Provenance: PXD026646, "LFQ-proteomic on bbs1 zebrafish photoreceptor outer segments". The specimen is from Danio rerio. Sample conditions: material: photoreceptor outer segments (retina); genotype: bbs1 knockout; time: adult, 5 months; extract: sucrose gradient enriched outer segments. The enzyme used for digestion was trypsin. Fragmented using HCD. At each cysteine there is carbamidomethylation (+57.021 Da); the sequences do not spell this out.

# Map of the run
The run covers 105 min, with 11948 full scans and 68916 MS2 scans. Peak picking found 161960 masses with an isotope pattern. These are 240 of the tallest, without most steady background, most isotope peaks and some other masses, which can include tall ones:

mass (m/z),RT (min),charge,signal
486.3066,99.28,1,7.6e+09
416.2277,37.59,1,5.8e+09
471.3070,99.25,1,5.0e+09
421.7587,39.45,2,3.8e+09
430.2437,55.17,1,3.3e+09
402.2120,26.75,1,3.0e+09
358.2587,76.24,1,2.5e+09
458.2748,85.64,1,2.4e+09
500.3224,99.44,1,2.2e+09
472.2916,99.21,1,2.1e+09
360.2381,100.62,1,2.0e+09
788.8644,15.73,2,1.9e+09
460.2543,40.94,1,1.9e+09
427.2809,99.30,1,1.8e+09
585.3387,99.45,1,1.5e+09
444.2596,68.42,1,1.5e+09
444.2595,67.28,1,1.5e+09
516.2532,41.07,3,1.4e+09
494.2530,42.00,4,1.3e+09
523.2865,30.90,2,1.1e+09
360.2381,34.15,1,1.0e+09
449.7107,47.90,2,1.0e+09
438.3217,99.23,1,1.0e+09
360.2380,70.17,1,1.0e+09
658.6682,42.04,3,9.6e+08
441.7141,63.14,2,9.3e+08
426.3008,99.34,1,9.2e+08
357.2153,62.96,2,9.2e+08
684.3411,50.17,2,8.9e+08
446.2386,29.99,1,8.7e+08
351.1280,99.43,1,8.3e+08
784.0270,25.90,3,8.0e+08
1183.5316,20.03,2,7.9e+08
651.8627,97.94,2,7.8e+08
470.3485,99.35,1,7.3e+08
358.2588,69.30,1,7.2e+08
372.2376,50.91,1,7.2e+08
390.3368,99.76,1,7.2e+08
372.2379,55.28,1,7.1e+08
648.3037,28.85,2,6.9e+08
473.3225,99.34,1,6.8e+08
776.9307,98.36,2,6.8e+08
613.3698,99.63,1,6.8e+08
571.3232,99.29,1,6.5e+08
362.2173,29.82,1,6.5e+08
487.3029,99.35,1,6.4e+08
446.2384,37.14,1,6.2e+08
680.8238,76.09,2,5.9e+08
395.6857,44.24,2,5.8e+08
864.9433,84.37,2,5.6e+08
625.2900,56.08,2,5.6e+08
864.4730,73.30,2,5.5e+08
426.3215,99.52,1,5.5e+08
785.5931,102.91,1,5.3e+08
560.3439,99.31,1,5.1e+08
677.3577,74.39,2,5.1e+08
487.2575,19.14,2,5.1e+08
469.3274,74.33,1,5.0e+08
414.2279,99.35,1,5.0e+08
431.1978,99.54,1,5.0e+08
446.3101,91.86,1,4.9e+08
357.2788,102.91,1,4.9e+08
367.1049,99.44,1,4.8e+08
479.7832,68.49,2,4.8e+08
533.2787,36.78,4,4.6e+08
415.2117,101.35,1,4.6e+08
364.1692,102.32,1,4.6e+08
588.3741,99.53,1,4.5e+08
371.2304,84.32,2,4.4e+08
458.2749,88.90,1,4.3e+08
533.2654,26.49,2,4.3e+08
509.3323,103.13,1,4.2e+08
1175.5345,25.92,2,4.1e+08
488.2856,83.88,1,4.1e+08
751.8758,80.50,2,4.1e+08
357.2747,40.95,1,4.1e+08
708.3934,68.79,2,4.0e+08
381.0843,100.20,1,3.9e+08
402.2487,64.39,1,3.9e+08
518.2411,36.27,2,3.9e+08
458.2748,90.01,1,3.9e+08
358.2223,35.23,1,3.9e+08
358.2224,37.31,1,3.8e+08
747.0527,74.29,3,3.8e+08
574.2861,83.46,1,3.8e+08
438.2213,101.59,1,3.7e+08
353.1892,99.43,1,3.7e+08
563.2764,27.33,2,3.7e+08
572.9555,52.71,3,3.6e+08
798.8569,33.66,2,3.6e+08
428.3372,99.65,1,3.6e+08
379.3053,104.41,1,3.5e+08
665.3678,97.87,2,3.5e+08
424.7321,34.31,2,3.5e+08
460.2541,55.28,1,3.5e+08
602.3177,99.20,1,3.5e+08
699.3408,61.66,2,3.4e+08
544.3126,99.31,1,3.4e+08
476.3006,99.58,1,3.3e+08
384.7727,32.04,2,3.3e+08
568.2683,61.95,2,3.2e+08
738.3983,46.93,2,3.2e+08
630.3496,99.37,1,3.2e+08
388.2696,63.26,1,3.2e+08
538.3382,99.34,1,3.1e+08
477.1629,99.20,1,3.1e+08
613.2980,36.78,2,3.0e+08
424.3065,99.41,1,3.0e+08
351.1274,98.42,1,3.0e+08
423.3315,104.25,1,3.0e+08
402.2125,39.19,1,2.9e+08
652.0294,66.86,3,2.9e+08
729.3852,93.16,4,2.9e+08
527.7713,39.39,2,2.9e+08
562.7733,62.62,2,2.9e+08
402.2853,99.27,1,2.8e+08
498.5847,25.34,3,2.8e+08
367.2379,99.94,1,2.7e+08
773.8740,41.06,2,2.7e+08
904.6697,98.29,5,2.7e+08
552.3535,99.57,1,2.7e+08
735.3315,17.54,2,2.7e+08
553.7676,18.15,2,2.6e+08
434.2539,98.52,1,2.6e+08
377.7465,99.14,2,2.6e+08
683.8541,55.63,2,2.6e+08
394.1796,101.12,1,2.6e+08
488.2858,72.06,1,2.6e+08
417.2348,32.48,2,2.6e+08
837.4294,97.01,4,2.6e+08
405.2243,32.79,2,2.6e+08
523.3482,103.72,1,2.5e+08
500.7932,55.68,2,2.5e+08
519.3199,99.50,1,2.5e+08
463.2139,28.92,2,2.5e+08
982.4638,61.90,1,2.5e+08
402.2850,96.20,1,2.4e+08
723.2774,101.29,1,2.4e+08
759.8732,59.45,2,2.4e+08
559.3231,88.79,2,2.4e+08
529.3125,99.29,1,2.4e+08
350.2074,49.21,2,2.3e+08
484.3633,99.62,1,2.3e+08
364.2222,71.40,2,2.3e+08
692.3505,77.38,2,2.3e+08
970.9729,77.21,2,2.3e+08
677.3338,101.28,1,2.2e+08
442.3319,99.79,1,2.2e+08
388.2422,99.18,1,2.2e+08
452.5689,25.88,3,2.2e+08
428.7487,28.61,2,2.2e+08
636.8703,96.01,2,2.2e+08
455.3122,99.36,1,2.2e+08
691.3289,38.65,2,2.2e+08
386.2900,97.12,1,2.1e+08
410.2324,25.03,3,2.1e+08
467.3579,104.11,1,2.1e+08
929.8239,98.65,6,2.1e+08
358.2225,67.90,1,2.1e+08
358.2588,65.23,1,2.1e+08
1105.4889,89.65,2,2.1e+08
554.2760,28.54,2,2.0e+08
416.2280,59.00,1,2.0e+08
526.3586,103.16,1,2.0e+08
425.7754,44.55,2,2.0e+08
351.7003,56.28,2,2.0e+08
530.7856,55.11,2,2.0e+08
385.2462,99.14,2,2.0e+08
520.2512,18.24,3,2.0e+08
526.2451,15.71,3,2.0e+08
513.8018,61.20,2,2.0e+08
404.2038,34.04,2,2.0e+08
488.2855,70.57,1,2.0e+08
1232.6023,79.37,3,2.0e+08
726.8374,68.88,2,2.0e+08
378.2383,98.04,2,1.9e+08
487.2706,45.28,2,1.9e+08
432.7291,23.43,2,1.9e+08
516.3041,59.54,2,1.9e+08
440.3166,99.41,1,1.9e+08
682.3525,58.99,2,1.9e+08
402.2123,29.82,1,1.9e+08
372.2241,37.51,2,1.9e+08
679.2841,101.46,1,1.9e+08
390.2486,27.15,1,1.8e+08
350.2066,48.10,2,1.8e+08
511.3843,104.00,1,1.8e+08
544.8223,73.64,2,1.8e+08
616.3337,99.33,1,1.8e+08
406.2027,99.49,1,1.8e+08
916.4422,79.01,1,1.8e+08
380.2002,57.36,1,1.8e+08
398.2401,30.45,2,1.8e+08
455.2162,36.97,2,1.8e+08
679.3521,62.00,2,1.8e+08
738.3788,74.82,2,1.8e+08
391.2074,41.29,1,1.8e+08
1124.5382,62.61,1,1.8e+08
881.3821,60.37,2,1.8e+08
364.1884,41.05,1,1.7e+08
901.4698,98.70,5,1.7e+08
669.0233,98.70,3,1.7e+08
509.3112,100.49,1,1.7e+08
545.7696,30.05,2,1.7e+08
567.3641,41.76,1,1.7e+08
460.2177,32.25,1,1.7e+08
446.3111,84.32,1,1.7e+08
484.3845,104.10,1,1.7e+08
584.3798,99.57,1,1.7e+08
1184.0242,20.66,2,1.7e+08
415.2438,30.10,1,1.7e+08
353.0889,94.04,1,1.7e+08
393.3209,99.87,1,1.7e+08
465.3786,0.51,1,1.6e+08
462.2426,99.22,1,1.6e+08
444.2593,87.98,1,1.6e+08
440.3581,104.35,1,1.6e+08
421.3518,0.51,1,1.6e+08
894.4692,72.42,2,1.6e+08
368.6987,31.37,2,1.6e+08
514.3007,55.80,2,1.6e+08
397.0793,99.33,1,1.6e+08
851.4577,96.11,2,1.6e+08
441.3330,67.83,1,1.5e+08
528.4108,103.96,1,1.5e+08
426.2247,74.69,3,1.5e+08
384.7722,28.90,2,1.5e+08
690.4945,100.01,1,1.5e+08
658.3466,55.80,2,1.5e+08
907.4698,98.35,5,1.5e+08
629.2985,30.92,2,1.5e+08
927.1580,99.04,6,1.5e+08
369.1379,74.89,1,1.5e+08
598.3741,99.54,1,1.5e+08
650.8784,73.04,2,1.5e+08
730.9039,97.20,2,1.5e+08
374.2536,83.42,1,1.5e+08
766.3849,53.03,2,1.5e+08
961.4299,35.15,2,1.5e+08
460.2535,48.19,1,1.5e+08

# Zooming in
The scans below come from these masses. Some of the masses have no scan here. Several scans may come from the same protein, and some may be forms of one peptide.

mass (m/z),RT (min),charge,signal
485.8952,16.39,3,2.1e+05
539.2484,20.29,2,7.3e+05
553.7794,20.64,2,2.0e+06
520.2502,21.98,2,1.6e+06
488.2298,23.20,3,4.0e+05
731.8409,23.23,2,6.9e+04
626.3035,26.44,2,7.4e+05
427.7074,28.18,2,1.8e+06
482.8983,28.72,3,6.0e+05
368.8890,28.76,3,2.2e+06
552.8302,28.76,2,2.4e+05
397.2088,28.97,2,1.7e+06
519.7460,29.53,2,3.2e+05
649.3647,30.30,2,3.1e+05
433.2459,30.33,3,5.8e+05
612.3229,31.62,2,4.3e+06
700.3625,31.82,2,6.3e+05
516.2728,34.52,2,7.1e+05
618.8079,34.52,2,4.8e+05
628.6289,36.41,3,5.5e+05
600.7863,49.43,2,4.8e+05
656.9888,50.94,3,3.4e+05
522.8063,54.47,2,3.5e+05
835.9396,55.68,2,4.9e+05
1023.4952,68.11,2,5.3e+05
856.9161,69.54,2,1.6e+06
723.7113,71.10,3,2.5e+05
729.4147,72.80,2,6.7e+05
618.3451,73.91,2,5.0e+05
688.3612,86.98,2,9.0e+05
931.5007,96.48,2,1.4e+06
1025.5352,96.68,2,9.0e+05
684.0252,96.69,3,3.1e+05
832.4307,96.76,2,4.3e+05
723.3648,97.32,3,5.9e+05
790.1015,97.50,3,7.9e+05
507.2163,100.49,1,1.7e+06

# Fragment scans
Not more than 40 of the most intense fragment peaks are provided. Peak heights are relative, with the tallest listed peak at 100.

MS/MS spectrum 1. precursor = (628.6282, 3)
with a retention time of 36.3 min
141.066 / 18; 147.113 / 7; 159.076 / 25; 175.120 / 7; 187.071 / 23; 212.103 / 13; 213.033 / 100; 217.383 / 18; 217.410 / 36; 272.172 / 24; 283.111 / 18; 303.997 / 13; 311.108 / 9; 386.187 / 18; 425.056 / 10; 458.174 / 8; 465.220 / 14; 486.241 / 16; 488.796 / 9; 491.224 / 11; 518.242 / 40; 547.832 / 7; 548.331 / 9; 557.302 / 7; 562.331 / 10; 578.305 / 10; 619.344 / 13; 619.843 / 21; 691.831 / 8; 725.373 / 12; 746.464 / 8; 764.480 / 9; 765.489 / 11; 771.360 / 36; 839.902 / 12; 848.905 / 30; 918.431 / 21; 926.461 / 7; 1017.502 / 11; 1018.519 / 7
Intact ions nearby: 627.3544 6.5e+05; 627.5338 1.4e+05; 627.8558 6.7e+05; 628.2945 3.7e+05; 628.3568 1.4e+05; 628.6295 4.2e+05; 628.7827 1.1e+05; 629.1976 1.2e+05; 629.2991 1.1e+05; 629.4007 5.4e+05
Match: GEGGTVNNHVFPEGSEPR isolated at M+1 (90%)
Source protein: Ubiquitin thioesterase (otub1b, F6P1A9)
Assigned peaks:
159.076,a2+
175.120,y1+
187.071,b2+
272.172,y2+
386.187,y7++
465.220,internal VNNH
691.831,y12++
771.360,y7+
839.902,y16-H2O++
848.905,y16++
918.431,y8+
1017.502,y9+

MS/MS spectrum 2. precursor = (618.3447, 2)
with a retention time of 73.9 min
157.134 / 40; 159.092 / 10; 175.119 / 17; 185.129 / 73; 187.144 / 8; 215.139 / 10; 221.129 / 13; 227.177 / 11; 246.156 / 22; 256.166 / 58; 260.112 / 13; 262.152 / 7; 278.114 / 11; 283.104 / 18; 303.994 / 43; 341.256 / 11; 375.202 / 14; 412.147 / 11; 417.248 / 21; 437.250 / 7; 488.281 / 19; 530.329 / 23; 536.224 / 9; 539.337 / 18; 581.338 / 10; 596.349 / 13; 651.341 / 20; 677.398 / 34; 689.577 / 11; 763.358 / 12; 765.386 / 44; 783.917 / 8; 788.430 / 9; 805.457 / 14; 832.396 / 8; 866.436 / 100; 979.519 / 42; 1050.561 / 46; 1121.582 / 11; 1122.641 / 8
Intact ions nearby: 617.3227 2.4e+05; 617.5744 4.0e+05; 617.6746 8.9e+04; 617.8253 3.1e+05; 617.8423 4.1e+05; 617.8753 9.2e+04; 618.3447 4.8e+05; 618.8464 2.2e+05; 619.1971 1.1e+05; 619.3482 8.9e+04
Match: LAALTNYLEAR isolated at M+1 (99%)
Source protein: Transport and Golgi organization protein 2 homolog isoform X1 (tango2, A0A8M2BJ62)
Assigned peaks:
157.134,a2+
175.119,y1+
185.129,b2+
187.144,internal LT-CO
215.139,internal LT
246.156,y2+
256.166,b3+
278.114,internal NY
375.202,y3+
488.281,y4+
651.341,y5+
765.386,y6+
866.436,y7+
979.519,y8+
1050.561,y9+
1121.582,y10+

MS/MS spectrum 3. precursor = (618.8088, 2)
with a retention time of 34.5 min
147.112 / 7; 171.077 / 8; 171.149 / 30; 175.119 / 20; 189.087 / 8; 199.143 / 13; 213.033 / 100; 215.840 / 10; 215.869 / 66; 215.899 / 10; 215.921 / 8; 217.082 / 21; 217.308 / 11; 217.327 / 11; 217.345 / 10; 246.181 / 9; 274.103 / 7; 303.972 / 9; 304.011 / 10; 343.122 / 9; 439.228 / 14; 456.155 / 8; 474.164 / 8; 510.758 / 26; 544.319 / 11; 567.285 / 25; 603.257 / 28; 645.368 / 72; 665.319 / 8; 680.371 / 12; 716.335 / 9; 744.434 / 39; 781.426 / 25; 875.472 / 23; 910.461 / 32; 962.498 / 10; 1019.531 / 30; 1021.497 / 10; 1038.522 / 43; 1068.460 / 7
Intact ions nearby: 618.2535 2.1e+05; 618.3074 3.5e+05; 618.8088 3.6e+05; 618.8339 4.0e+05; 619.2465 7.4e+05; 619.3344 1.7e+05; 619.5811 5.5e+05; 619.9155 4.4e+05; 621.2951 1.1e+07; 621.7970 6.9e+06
Match: TDGSMVTQQIR isolated at M+1 (99%)
Source protein: Pyridoxal kinase (pdxka, A0A8M9QJU9)
Assigned peaks:
175.119,y1+
189.087,a2+
217.082,b2+
274.103,b3+
343.122,b4-H2O+
474.164,b5-H2O+
544.319,y4+
645.368,y5+
744.434,y6+
875.472,y7+
962.498,y8+
1019.531,y9+

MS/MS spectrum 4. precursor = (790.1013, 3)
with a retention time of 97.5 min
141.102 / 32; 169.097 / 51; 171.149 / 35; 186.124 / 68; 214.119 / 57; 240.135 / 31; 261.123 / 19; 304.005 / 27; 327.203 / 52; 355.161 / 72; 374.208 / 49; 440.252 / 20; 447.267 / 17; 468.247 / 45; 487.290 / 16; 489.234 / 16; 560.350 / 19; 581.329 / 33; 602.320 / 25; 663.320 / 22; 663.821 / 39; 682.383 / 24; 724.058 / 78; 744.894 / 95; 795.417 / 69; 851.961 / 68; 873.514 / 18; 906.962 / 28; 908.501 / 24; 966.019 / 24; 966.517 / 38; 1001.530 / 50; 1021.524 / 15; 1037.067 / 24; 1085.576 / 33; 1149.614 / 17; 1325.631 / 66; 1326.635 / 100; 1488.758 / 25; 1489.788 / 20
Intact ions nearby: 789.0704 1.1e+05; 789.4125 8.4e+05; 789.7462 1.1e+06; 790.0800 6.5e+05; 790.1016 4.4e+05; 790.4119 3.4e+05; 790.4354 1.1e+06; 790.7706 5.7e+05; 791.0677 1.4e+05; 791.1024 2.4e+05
Match: VVPAADIITPNQFEAELLSGRK (99%)
Source protein: Pyridoxal kinase (pdxka, A0A8M9QJU9)
Assigned peaks:
171.149,a2+
240.135,internal PAA
355.161,internal PAAD
447.267,y4+
468.247,internal PAADI
560.350,y5+
581.329,internal PAADII
724.058,y20+++
744.894,y13++
795.417,y14++
851.961,y15++
873.514,y8+
908.501,y16++
966.019,y17++
966.517,y17++ M+1
1001.530,y18++
1085.576,y20++
1149.614,y10+

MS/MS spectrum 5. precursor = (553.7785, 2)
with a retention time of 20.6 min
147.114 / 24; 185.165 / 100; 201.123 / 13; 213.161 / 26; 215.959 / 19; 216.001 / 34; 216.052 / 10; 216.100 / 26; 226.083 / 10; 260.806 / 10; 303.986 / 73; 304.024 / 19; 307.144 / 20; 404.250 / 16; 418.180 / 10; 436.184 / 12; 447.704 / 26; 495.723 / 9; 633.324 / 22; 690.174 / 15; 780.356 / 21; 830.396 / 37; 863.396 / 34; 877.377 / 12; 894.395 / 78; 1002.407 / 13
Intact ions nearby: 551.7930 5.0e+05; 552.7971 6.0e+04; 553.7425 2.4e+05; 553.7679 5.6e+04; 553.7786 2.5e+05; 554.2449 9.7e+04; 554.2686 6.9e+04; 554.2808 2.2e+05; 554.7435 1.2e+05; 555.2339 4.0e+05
Match: VINM[Oxidation]NDASVK (90%)
Source protein: Mitochondrial import receptor subunit TOM70 (tomm70a, Q6PBY6)
Assigned peaks:
147.114,y1+
185.165,a2+
213.161,b2+
404.250,y4+
447.704,y8++
633.324,y6+
780.356,y7+
877.377,y8-NH3+
894.395,y8+

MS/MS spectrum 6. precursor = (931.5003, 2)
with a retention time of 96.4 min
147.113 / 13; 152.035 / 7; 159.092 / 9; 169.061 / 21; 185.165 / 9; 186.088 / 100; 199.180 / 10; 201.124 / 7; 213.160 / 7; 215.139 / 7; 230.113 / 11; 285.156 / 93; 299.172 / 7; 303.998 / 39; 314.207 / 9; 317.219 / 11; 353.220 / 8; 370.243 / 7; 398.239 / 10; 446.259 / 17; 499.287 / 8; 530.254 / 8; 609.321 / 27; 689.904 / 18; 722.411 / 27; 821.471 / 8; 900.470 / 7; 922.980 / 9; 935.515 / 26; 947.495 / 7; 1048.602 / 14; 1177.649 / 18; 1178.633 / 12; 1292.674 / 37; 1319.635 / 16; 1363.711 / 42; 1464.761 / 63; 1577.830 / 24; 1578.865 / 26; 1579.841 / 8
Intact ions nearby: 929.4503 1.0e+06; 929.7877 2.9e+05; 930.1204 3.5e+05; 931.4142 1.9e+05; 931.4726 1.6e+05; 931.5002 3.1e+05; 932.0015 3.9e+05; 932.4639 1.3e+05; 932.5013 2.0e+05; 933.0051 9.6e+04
Match: GQVLTADELNVLYEGIK (99%)
Source protein: Pyridoxal kinase (pdxka, A0A8M9QJU9)
Assigned peaks:
147.113,y1+
169.061,b2-NH3+
185.165,internal VL-CO
186.088,b2+
213.160,internal VL
215.139,internal LT
285.156,b3+
314.207,internal VLT
317.219,y3+
370.243,a4+
398.239,b4+
446.259,y4+
499.287,b5+
609.321,y5+
722.411,y6+
821.471,y7+
922.980,parent-NH3++
935.515,y8+
1048.602,y9+
1177.649,y10+
1292.674,y11+
1363.711,y12+
1464.761,y13+
1577.830,y14+

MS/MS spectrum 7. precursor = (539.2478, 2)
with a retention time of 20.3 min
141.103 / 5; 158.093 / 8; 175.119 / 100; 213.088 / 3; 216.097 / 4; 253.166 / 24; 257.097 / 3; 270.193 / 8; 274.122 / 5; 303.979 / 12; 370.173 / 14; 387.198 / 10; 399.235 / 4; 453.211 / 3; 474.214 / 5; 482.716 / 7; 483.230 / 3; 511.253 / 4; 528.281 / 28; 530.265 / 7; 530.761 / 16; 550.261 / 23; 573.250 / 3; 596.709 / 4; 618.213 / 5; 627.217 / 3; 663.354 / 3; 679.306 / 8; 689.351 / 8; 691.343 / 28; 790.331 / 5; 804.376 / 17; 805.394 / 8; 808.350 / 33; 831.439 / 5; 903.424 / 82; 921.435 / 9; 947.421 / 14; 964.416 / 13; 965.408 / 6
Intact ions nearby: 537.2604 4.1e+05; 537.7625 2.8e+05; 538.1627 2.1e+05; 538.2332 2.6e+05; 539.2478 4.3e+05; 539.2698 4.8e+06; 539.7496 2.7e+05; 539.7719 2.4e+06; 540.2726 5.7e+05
Match: ICDVQEADK (90%)
Source protein: Retinal dehydrogenase 2 (aldh1a2, Q90XS8)
Assigned peaks:
274.122,b2+
573.250,y5-NH3+
689.351,y6+
804.376,y7+
964.416,y8+

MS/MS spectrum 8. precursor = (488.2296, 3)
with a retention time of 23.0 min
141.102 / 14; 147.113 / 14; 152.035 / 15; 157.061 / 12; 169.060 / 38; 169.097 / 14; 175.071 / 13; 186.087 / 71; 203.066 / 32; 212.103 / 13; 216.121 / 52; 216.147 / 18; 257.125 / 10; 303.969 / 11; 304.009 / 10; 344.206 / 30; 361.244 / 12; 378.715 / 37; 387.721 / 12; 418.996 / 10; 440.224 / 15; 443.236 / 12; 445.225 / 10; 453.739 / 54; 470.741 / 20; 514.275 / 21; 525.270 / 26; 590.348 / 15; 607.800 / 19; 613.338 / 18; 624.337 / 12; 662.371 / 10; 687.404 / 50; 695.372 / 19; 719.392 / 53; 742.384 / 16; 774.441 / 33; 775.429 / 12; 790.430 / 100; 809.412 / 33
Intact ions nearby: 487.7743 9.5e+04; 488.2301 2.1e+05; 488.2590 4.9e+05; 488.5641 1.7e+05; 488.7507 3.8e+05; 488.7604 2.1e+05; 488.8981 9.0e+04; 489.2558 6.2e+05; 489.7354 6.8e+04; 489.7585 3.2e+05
Match: TM[Oxidation]TYAHEVAGPNR (90%)
Source protein: Pyridoxal kinase (pdxka, A0A8M9QJU9)
Assigned peaks:
440.224,y8++
443.236,y4+
514.275,y5+
607.800,y11++
613.338,y6+
742.384,y7+
Likely interfering peptide: GQAGSDVTIK [z=2] - y1+ 147.113, b2+ 186.087, b3+ 257.125, y3+ 361.244, y6+ 662.371, y7+ 719.392, y8+ 790.430

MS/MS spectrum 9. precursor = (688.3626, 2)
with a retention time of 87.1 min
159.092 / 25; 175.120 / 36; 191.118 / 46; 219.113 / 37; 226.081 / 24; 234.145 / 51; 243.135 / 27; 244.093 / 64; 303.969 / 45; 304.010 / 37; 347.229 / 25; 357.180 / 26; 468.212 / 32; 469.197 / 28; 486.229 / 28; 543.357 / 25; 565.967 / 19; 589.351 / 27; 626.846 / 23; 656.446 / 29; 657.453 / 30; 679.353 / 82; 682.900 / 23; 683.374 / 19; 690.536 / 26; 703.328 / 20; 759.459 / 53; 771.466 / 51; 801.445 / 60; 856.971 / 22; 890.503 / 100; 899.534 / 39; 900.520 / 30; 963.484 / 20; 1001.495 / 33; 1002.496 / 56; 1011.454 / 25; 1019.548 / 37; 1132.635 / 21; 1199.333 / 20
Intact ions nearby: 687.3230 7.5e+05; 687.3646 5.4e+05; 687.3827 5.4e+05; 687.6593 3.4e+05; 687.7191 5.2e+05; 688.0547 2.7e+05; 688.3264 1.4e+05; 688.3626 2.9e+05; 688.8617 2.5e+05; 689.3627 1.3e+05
Match: QDLEMGLELISK (99%)
Source protein: Mitochondrial import receptor subunit TOM70 (tomm70a, Q6PBY6)
Assigned peaks:
226.081,b2-H2O+
234.145,y2+
243.135,internal LE
244.093,b2+
347.229,y3+
357.180,b3+
468.212,b4-H2O+
469.197,b4-NH3+
486.229,b4+
589.351,y5+
679.353,parent-H2O++
759.459,y7+
890.503,y8+
1019.548,y9+
1132.635,y10+

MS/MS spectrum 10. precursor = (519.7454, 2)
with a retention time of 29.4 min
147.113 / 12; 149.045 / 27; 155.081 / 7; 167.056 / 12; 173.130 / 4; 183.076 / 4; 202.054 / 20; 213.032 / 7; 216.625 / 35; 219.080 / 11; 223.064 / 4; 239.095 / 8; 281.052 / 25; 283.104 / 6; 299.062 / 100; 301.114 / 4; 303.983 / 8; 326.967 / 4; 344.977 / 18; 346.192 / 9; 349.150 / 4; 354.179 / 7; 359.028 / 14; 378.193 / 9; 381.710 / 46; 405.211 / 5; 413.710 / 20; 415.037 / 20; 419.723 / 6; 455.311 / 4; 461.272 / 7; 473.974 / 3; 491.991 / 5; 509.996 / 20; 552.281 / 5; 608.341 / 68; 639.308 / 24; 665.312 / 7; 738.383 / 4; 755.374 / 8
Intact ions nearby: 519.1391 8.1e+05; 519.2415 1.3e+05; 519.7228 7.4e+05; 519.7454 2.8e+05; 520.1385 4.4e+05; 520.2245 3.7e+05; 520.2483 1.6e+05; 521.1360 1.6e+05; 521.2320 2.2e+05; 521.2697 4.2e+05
Match: EGNVSFTER (75%)
Source protein: Transport and Golgi organization protein 2 homolog isoform X1 (tango2, A0A8M2BJ62), if the peptide is right
Assigned peaks:
283.104,b3-H2O+
301.114,b3+
405.211,y3+
552.281,y4+
639.308,y5+
738.383,y6+

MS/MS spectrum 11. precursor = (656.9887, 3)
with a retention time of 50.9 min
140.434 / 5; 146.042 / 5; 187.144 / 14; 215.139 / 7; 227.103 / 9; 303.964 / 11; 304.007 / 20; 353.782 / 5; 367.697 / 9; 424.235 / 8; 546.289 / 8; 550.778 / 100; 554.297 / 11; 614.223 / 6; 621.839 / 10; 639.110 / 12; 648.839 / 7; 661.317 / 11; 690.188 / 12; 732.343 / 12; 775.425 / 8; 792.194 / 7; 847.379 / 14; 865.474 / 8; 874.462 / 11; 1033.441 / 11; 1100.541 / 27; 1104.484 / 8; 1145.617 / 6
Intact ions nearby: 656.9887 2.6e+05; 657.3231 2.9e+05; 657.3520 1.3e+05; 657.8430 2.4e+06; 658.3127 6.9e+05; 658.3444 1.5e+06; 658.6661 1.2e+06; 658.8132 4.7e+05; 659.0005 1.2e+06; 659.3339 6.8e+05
Match: KAEPQPTLADADADLEER (90%)
Source protein: Charged multivesicular body protein 2a (chmp2a, Q7ZW25)
Assigned peaks:
367.697,b7-H2O++
424.235,b8-H2O++
546.289,y4+
554.297,b5+
661.317,y5+
732.343,y6+
847.379,y7+
865.474,b8+
1033.441,y9+
1104.484,y10+

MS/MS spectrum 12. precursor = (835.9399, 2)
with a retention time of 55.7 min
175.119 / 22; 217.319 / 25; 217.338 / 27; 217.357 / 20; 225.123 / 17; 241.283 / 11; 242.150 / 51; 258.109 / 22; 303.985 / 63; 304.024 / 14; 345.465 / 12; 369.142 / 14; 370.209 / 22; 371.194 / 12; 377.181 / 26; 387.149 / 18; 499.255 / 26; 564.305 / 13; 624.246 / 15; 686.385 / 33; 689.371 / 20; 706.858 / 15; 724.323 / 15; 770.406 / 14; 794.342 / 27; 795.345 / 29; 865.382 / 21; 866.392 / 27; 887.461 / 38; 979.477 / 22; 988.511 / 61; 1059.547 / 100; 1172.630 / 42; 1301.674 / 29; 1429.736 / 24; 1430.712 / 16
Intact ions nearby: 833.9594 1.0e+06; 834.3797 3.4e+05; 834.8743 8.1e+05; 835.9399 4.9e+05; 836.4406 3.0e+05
Match: IQQEIATSNPLVSDR (99%)
Source protein: Ubiquitin thioesterase (otub1b, F6P1A9)
Assigned peaks:
175.119,y1+
225.123,b2-NH3+
242.150,b2+
258.109,internal QE
370.209,b3+
371.194,internal QEI
377.181,y3+
499.255,b4+
686.385,y6+
706.858,y13-NH3++
887.461,y8+
988.511,y9+
1059.547,y10+
1172.630,y11+
1301.674,y12+
1429.736,y13+

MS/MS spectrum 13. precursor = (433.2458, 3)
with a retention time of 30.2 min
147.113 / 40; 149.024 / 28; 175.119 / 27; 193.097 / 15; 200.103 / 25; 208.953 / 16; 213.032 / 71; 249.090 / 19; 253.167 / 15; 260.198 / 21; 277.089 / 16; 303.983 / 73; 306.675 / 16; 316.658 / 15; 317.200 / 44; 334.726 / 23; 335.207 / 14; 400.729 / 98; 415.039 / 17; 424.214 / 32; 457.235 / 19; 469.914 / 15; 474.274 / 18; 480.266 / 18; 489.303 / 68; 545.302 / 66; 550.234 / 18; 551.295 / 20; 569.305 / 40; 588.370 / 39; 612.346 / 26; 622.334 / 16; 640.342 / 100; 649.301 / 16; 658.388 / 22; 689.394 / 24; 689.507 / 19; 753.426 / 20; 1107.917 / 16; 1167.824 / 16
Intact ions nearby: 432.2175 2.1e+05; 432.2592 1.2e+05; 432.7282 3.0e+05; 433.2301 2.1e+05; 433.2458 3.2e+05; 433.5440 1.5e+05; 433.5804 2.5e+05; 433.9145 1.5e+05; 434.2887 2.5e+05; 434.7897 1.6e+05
Match: LRPDSALAQAQK (90%)
Source protein: Mitochondrial import receptor subunit TOM70 (tomm70a, Q6PBY6)
Assigned peaks:
147.113,y1+
175.119,b3-H2O++
253.167,b2-NH3+
457.235,y4-NH3+
474.274,y4+
545.302,y5+
551.295,b5-H2O+
569.305,b5+
612.346,a6+
622.334,b6-H2O+
640.342,b6+
658.388,y6+
753.426,b7+

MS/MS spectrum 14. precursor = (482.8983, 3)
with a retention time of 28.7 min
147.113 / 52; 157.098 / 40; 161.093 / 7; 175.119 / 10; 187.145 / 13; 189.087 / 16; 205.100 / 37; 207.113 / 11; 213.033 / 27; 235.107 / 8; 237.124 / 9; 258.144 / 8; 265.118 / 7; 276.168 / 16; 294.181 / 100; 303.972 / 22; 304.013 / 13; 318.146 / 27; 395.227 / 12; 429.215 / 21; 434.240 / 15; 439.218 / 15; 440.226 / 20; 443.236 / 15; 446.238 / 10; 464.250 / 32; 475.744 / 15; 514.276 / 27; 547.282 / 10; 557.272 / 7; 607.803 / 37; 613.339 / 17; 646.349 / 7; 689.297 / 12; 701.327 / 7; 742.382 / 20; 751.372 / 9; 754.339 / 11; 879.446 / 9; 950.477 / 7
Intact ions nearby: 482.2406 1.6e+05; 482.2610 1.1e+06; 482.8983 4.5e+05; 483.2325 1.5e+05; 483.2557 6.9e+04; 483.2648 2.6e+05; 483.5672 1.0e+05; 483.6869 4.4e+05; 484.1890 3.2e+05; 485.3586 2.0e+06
Compared with scan 8, the neutral mass is about 15.99 Da lighter. The peaks in common include that scan's y4+, y5+, y6+, y7+, y8++ and y11++.
Match: TMTYAHEVAGPNR (99%)
Source protein: Pyridoxal kinase (pdxka, A0A8M9QJU9)
Assigned peaks:
175.119,y1+
205.100,a2+
440.226,y8++
443.236,y4+
475.744,y9++
514.276,y5+
557.272,y10++
607.803,y11++
613.339,y6+
742.382,y7+
879.446,y8+
950.477,y9+

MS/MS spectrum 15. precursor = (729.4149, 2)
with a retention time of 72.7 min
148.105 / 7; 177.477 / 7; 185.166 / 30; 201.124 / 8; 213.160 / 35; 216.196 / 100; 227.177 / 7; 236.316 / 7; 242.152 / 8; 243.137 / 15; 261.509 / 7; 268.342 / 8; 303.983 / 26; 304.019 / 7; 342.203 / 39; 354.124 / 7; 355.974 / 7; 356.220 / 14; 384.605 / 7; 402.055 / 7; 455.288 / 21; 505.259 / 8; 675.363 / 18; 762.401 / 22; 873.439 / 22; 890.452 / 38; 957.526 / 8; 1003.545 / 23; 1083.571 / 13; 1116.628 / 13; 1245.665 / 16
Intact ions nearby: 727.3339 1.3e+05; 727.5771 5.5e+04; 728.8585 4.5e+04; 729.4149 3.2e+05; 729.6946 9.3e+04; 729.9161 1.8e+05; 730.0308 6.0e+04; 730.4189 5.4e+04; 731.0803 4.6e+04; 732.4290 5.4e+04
Match: VLELIQSGITEGAK (99%)
Source protein: Retinal dehydrogenase 2 (aldh1a2, Q90XS8)
Assigned peaks:
185.166,a2+
201.124,y2-NH3+
213.160,b2+
227.177,internal LI
242.152,internal IQ
342.203,b3+
356.220,internal LEL
455.288,b4+
505.259,y5+
675.363,y7+
762.401,y8+
873.439,y9-NH3+
890.452,y9+
1003.545,y10+
1116.628,y11+
1245.665,y12+

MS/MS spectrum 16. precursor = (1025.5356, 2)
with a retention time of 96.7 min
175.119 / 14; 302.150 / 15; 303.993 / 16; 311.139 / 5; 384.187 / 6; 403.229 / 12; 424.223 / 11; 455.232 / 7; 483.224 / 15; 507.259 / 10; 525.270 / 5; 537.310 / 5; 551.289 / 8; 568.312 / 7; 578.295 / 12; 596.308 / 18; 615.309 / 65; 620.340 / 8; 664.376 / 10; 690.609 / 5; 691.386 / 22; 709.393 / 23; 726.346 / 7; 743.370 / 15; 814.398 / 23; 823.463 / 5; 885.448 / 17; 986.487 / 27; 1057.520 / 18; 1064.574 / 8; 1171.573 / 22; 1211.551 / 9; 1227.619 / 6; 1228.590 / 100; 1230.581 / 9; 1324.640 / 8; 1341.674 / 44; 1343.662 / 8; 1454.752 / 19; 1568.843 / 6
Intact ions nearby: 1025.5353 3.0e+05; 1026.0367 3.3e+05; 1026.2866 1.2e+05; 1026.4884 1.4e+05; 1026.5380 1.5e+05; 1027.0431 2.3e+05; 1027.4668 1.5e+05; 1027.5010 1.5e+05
Match: ATFYLLIGNATAAQPDLDR (99%)
Source protein: Mitochondrial import receptor subunit TOM70 (tomm70a, Q6PBY6)
Assigned peaks:
175.119,y1+
302.150,b3-H2O+
311.139,internal FY
403.229,y3+
424.223,internal FYL
455.232,a4+
483.224,b4+
525.270,internal TFYL
537.310,internal FYLL
568.312,a5+
578.295,b5-H2O+
596.308,b5+
615.309,y5+
691.386,b6-H2O+
709.393,b6+
726.346,y6-NH3+
743.370,y6+
814.398,y7+
885.448,y8+
986.487,y9+
1057.520,y10+
1064.574,b10+
1171.573,y11+
1211.551,y12-NH3+
1228.590,y12+
1324.640,y13-NH3+
1341.674,y13+
1454.752,y14+

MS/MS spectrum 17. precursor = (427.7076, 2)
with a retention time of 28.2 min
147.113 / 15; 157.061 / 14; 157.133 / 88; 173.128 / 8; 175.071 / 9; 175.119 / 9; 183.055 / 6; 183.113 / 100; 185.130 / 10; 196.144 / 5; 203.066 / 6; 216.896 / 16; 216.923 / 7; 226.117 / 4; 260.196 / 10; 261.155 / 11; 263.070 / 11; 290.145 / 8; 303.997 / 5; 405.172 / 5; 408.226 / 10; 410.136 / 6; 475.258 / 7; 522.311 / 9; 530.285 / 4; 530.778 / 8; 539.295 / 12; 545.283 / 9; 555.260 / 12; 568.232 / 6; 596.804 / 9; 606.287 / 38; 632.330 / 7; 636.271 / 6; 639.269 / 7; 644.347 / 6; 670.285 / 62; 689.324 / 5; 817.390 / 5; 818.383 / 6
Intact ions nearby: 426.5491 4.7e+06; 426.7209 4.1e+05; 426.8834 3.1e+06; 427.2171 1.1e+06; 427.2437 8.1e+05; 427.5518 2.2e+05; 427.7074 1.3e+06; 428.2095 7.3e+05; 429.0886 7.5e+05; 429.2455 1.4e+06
Match: AIDM[Oxidation]FNK (99%)
Source protein: Mitochondrial import receptor subunit TOM70 (tomm70a, Q6PBY6)
Assigned peaks:
147.113,y1+
157.133,a2+
185.130,b2+
261.155,y2+
408.226,y3+
410.136,internal DM[Oxidation]F
555.260,y4+
606.287,y5-CH4SO+
670.285,y5+

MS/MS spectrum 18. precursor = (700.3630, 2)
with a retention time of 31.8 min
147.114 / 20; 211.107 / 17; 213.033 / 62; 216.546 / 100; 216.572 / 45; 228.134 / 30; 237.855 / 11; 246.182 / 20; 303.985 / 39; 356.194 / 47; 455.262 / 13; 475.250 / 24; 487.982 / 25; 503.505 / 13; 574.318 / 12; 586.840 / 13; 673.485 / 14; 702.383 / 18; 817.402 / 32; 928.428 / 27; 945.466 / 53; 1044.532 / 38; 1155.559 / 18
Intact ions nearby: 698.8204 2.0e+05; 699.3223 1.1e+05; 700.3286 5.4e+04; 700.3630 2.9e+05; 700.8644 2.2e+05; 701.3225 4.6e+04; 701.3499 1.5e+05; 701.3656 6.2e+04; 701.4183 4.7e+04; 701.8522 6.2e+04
Match: LNQVQDQVNDVK (99%)
Source protein: Si:ch73-234b20.5 (si:ch73-234b20.5, A0A8M1P6T1)
Assigned peaks:
147.114,y1+
211.107,b2-NH3+
228.134,b2+
246.182,y2+
356.194,b3+
455.262,b4+
475.250,y4+
574.318,y5+
702.383,y6+
817.402,y7+
928.428,y8-NH3+
945.466,y8+
1044.532,y9+
1155.559,y10-NH3+

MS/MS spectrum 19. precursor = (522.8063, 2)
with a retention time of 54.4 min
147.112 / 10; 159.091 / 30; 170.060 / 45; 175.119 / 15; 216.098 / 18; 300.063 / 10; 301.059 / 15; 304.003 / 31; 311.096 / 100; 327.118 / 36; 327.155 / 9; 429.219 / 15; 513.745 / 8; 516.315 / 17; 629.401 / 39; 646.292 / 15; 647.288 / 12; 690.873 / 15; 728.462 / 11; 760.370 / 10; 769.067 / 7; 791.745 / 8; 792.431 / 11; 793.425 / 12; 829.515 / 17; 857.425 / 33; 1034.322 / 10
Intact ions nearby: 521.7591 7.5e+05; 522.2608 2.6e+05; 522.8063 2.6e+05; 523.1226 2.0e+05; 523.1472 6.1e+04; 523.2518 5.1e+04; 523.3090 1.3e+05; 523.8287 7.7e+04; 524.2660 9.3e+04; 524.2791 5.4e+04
Match: TNTVILIDR (99%)
Source protein: Transport and Golgi organization protein 2 homolog isoform X1 (tango2, A0A8M2BJ62)
Assigned peaks:
175.119,y1+
216.098,b2+
516.315,y4+
629.401,y5+
728.462,y6+
829.515,y7+

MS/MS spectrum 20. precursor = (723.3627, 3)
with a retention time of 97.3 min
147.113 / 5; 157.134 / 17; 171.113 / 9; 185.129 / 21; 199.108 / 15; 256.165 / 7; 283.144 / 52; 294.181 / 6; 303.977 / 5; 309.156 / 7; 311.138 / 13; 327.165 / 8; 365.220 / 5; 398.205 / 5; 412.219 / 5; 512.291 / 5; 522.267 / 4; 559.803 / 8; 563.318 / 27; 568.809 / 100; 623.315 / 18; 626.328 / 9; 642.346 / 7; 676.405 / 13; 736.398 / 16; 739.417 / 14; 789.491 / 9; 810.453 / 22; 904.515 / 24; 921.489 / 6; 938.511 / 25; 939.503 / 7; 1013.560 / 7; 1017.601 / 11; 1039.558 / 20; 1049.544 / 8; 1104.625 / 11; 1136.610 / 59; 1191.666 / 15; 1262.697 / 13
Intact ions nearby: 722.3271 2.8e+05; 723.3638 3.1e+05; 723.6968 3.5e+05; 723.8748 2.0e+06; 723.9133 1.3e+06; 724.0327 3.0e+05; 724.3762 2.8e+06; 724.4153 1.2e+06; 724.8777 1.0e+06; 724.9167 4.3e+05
Match: VSSEAHLYNGFNLLTAEFR (60%)
Source protein: Transport and Golgi organization protein 2 homolog isoform X1 (tango2, A0A8M2BJ62), if the peptide is right
Assigned peaks:
522.267,y4+
623.315,y5+
736.398,y6+
Likely interfering peptide: ALASSLDILPTFAK [z=2] - y1+ 147.113, b2+ 185.129, b3+ 256.165, y3+ 365.220, y5+ 563.318, y6+ 676.405, y7+ 789.491, y8+ 904.515, y9+ 1017.601, y10+ 1104.625, y11+ 1191.666, y12+ 1262.697

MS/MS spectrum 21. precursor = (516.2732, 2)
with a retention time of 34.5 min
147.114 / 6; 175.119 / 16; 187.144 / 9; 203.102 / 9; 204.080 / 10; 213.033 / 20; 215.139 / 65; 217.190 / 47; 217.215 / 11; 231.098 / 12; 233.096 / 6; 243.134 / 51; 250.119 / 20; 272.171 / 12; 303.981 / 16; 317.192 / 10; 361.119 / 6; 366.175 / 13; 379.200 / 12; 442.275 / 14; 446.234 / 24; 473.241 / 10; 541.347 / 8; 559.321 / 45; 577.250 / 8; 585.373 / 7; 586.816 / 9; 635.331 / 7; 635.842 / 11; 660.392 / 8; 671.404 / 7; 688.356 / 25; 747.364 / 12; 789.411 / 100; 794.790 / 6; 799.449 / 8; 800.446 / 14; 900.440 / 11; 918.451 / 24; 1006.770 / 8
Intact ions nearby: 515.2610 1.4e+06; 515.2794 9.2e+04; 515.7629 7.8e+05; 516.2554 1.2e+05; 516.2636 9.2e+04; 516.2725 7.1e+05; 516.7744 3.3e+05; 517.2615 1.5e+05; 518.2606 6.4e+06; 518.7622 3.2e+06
Match: LETELEAAR (99%)
Source protein: Non-POU domain-containing octamer-binding protein isoform X1 (nono, A0AC58JHG1)
Assigned peaks:
175.119,y1+
203.102,internal ET-CO
215.139,a2+
231.098,internal ET
243.134,b2+
317.192,y3+
446.234,y4+
559.321,y5+
688.356,y6+
789.411,y7+
900.440,y8-H2O+
918.451,y8+

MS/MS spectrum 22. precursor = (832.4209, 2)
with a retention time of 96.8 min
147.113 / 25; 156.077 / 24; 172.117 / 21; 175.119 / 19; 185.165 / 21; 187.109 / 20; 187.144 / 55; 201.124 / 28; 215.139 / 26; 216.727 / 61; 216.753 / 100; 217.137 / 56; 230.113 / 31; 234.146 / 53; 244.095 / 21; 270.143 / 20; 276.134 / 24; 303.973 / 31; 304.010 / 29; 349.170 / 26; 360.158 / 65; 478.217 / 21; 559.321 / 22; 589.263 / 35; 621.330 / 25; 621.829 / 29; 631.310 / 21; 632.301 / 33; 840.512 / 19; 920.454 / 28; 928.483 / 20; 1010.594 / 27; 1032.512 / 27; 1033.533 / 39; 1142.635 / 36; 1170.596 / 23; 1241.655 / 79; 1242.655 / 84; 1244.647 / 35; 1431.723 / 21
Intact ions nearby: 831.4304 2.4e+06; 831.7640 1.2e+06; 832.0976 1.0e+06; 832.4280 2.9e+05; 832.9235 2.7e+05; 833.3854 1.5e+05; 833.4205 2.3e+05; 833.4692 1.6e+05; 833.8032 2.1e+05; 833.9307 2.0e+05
Match: AFGFAHLESLLEDSK (99%)
Source protein: Ubiquitin thioesterase (otub1b, F6P1A9)
Assigned peaks:
147.113,y1+
234.146,y2+
276.134,b3+
349.170,y3+
478.217,y4+
621.330,y11++
621.829,y11++ M+1
631.310,b6+
920.454,y8+
1033.533,y9+
1170.596,y10+
1241.655,y11+
1242.655,y11+ M+1

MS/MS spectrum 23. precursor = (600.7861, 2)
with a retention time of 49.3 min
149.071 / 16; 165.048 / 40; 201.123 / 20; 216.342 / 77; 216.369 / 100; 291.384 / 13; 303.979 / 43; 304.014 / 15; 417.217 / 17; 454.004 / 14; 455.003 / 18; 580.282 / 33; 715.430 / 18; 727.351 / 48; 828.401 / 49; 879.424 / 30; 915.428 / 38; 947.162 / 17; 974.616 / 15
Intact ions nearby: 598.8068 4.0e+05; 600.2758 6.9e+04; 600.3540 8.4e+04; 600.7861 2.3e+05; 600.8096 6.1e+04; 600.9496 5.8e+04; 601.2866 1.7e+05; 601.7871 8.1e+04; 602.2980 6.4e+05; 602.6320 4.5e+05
Match: GDLSTFYQNR (99%)
Source protein: Mitochondrial import receptor subunit TOM70 (tomm70a, Q6PBY6)
Assigned peaks:
417.217,y3+
580.282,y4+
727.351,y5+
828.401,y6+
915.428,y7+

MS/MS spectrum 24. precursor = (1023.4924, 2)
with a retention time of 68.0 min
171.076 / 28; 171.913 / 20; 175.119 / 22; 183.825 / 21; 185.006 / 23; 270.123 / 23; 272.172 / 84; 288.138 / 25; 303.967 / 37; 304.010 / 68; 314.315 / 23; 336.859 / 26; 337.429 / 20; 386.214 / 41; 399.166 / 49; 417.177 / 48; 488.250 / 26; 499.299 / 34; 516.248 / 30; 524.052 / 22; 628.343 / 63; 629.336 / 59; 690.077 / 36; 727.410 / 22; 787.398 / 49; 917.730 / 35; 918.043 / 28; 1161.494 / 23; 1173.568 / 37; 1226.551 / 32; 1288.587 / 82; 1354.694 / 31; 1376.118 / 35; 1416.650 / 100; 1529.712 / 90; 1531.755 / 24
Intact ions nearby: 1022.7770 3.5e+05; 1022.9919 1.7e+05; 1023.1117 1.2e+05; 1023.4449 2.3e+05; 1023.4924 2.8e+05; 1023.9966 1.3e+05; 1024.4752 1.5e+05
Match: WTEVIQDCSQAVELNPR isolated at M+1 (99%)
Source protein: Mitochondrial import receptor subunit TOM70 (tomm70a, Q6PBY6)
Assigned peaks:
175.119,y1+
270.123,b2-H2O+
272.172,y2+
288.138,b2+
386.214,y3+
399.166,b3-H2O+
417.177,b3+
488.250,a4+
499.299,y4+
516.248,b4+
628.343,y5+
629.336,b5+
727.410,y6+
1173.568,y10+
1288.587,y11+
1416.650,y12+

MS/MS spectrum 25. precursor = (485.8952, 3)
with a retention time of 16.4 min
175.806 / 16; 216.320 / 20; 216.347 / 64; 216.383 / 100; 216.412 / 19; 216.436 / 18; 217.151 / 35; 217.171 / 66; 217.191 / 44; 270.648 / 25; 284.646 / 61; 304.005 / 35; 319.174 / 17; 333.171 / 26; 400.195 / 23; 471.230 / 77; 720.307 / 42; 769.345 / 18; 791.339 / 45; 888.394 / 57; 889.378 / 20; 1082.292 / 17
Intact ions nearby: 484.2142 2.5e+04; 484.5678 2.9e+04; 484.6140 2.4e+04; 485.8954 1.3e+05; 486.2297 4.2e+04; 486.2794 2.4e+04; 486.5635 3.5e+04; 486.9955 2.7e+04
Match: GRGEAPPAGEEEEK (90%)
Source protein: Density-regulated protein (denr, Q6DH65)
Assigned peaks:
284.646,b6++
333.171,b7++
400.195,b4+
471.230,b5+
720.307,y6+
791.339,y7+
888.394,y8+

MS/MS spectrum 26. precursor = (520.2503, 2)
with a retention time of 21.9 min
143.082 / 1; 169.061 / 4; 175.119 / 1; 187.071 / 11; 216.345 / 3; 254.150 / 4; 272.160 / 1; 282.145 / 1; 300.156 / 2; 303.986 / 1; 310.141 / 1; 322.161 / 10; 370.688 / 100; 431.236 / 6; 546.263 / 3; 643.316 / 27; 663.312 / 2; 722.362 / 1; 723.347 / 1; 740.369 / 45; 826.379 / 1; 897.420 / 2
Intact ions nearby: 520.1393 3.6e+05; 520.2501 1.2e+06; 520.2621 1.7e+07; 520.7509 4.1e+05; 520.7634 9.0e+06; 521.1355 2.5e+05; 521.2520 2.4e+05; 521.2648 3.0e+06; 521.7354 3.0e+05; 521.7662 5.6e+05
Match: AAAYEQQMK (90%)
Source protein: Mitochondrial import receptor subunit TOM70 (tomm70a, Q6PBY6)
Assigned peaks:
143.082,b2+
663.312,y5+
826.379,y6+
897.420,y7+
Likely interfering peptide: EGIPPDQQR [z=2] - y1+ 175.119, b2+ 187.071, b3+ 300.156, y3+ 431.236, y4+ 546.263, y5+ 643.316, y6+ 740.369

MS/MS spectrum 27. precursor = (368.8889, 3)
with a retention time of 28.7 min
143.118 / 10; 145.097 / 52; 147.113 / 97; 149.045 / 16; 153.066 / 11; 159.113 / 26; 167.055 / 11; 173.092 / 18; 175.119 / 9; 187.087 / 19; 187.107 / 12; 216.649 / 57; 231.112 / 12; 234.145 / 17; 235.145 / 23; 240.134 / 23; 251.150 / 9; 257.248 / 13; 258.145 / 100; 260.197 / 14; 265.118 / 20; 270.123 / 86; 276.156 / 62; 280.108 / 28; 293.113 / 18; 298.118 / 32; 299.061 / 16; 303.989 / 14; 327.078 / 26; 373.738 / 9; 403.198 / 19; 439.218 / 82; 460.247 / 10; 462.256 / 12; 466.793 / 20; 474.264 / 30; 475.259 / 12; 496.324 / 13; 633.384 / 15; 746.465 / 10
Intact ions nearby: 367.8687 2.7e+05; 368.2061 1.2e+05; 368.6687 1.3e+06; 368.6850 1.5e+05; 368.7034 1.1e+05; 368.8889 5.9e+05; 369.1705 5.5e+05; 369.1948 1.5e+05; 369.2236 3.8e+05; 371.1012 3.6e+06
Match: TASVLHHVIK (99%)
Source protein: Pyridoxal kinase (pdxka, A0A8M9QJU9)
Assigned peaks:
145.097,a2+
147.113,y1+
173.092,b2+
240.134,internal ASV-H2O
258.145,internal ASV
260.197,y2+
373.738,y6++
496.324,y4+
633.384,y5+
746.465,y6+

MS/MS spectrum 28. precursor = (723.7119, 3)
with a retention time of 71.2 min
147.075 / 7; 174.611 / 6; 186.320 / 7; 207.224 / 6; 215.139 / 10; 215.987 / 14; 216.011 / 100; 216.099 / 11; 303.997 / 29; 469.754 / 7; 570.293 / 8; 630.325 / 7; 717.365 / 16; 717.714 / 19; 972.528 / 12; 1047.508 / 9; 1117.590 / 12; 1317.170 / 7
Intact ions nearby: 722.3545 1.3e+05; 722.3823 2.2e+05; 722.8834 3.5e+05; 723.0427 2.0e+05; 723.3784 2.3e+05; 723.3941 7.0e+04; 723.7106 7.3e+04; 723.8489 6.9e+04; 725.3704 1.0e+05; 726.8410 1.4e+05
Match: unassigned

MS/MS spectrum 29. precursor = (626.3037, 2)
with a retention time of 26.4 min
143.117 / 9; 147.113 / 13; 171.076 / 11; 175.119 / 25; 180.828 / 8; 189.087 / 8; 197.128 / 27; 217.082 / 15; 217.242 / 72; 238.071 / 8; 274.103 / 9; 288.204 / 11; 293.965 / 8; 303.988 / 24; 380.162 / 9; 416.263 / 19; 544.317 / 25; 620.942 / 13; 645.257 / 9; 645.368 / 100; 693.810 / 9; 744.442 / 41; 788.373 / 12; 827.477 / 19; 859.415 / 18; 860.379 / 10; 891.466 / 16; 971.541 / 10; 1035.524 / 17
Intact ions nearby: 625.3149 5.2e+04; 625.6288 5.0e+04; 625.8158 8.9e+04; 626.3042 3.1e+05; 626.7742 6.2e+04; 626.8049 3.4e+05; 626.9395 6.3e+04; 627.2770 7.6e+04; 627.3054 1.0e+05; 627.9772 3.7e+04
Match: TDGSM[Oxidation]VTQQIR (99%)
Source protein: Pyridoxal kinase (pdxka, A0A8M9QJU9)
Assigned peaks:
175.119,y1+
189.087,a2+
217.082,b2+
274.103,b3+
288.204,y2+
416.263,y3+
544.317,y4+
645.368,y5+
744.442,y6+
827.477,y7-CH4SO+
891.466,y7+
1035.524,y9+

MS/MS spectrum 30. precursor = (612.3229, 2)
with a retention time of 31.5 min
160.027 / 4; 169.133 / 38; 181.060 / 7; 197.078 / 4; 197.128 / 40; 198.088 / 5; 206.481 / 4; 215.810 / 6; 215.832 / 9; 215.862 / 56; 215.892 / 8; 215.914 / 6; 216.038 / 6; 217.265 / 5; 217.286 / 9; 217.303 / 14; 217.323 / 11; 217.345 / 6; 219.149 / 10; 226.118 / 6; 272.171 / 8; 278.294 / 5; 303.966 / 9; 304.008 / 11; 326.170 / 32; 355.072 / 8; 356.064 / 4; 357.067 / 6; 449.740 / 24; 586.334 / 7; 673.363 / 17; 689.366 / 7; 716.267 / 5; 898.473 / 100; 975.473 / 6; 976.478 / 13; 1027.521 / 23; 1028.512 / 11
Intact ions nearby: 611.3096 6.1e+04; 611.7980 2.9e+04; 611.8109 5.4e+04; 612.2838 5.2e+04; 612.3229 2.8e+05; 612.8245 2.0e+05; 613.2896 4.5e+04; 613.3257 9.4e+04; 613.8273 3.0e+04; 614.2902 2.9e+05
Match: PVEPQSGSGLPR (85%)
Source protein: Mitochondrial import receptor subunit TOM70 (tomm70a, Q6PBY6)
Assigned peaks:
169.133,a2+
197.128,b2+
226.118,internal PQ
272.171,y2+
326.170,b3+
449.740,y9++
586.334,y6+
673.363,y7+
898.473,y9+
1027.521,y10+

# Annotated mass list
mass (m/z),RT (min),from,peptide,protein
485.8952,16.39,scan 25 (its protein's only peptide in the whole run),GRGEAPPAGEEEEK,denr (rests on one peptide)
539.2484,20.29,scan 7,ICDVQEADK,aldh1a2
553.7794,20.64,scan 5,VINM[Oxidation]NDASVK,tomm70a
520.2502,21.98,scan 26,AAAYEQQMK,tomm70a
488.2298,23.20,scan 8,TM[Oxidation]TYAHEVAGPNR,pdxka
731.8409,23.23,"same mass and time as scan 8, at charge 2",TM[Oxidation]TYAHEVAGPNR,pdxka
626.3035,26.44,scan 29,TDGSM[Oxidation]VTQQIR,pdxka
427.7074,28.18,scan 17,AIDM[Oxidation]FNK,tomm70a
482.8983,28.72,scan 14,TMTYAHEVAGPNR,pdxka
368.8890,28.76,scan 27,TASVLHHVIK,pdxka
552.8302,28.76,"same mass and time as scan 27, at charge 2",TASVLHHVIK,pdxka
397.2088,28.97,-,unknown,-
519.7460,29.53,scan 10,EGNVSFTER (uncertain),"tango2, if the peptide is right"
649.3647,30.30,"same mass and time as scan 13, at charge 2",LRPDSALAQAQK,tomm70a
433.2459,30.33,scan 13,LRPDSALAQAQK,tomm70a
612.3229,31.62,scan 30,PVEPQSGSGLPR,tomm70a
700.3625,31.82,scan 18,LNQVQDQVNDVK,si:ch73-234b20.5
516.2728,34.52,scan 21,LETELEAAR,nono
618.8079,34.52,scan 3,TDGSMVTQQIR isolated at M+1,pdxka
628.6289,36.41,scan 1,GEGGTVNNHVFPEGSEPR isolated at M+1,otub1b
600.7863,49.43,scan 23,GDLSTFYQNR,tomm70a
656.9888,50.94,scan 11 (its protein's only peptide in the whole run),KAEPQPTLADADADLEER,chmp2a (rests on one peptide)
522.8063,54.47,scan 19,TNTVILIDR,tango2
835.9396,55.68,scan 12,IQQEIATSNPLVSDR,otub1b
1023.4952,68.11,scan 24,WTEVIQDCSQAVELNPR isolated at M+1,tomm70a
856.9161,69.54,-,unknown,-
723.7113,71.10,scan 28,unknown,-
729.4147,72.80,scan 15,VLELIQSGITEGAK,aldh1a2
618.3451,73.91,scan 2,LAALTNYLEAR isolated at M+1,tango2
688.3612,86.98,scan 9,QDLEMGLELISK,tomm70a
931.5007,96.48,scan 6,GQVLTADELNVLYEGIK,pdxka
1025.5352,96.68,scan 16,ATFYLLIGNATAAQPDLDR,tomm70a
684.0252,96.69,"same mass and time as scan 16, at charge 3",ATFYLLIGNATAAQPDLDR,tomm70a
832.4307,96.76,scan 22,AFGFAHLESLLEDSK,otub1b
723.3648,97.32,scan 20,VSSEAHLYNGFNLLTAEFR (uncertain),"tango2, if the peptide is right"
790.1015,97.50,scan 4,VVPAADIITPNQFEAELLSGRK,pdxka
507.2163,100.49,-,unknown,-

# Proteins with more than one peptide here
- Scans 1, 12 and 22: 3 peptides of Ubiquitin thioesterase (otub1b, F6P1A9). These scans cover residues 32-46, 90-104 and 234-251 of its 266 residues.
- Scans 2 and 19: 2 peptides of Transport and Golgi organization protein 2 homolog isoform X1 (tango2, A0A8M2BJ62). These scans cover residues 70-80 and 236-244 of its 274 residues. Scans 10 and 20 may belong here too.
- Scans 3, 4, 6, 8, 14, 27 and 29: 5 peptides of Pyridoxal kinase (pdxka, A0A8M9QJU9). These scans cover residues 52-68, 134-155, 204-214, 252-261 and 263-275 of its 340 residues.
- Scans 5, 9, 13, 16, 17, 23, 24, 26 and 30: 9 peptides of Mitochondrial import receptor subunit TOM70 (tomm70a, Q6PBY6). These scans cover residues 6-17, 120-155, 306-334, 400-411, 495-506 and 534-540 of its 578 residues.
- Scans 7 and 15: 2 peptides of Retinal dehydrogenase 2 (aldh1a2, Q90XS8). These scans cover residues 66-74 and 371-384 of its 518 residues.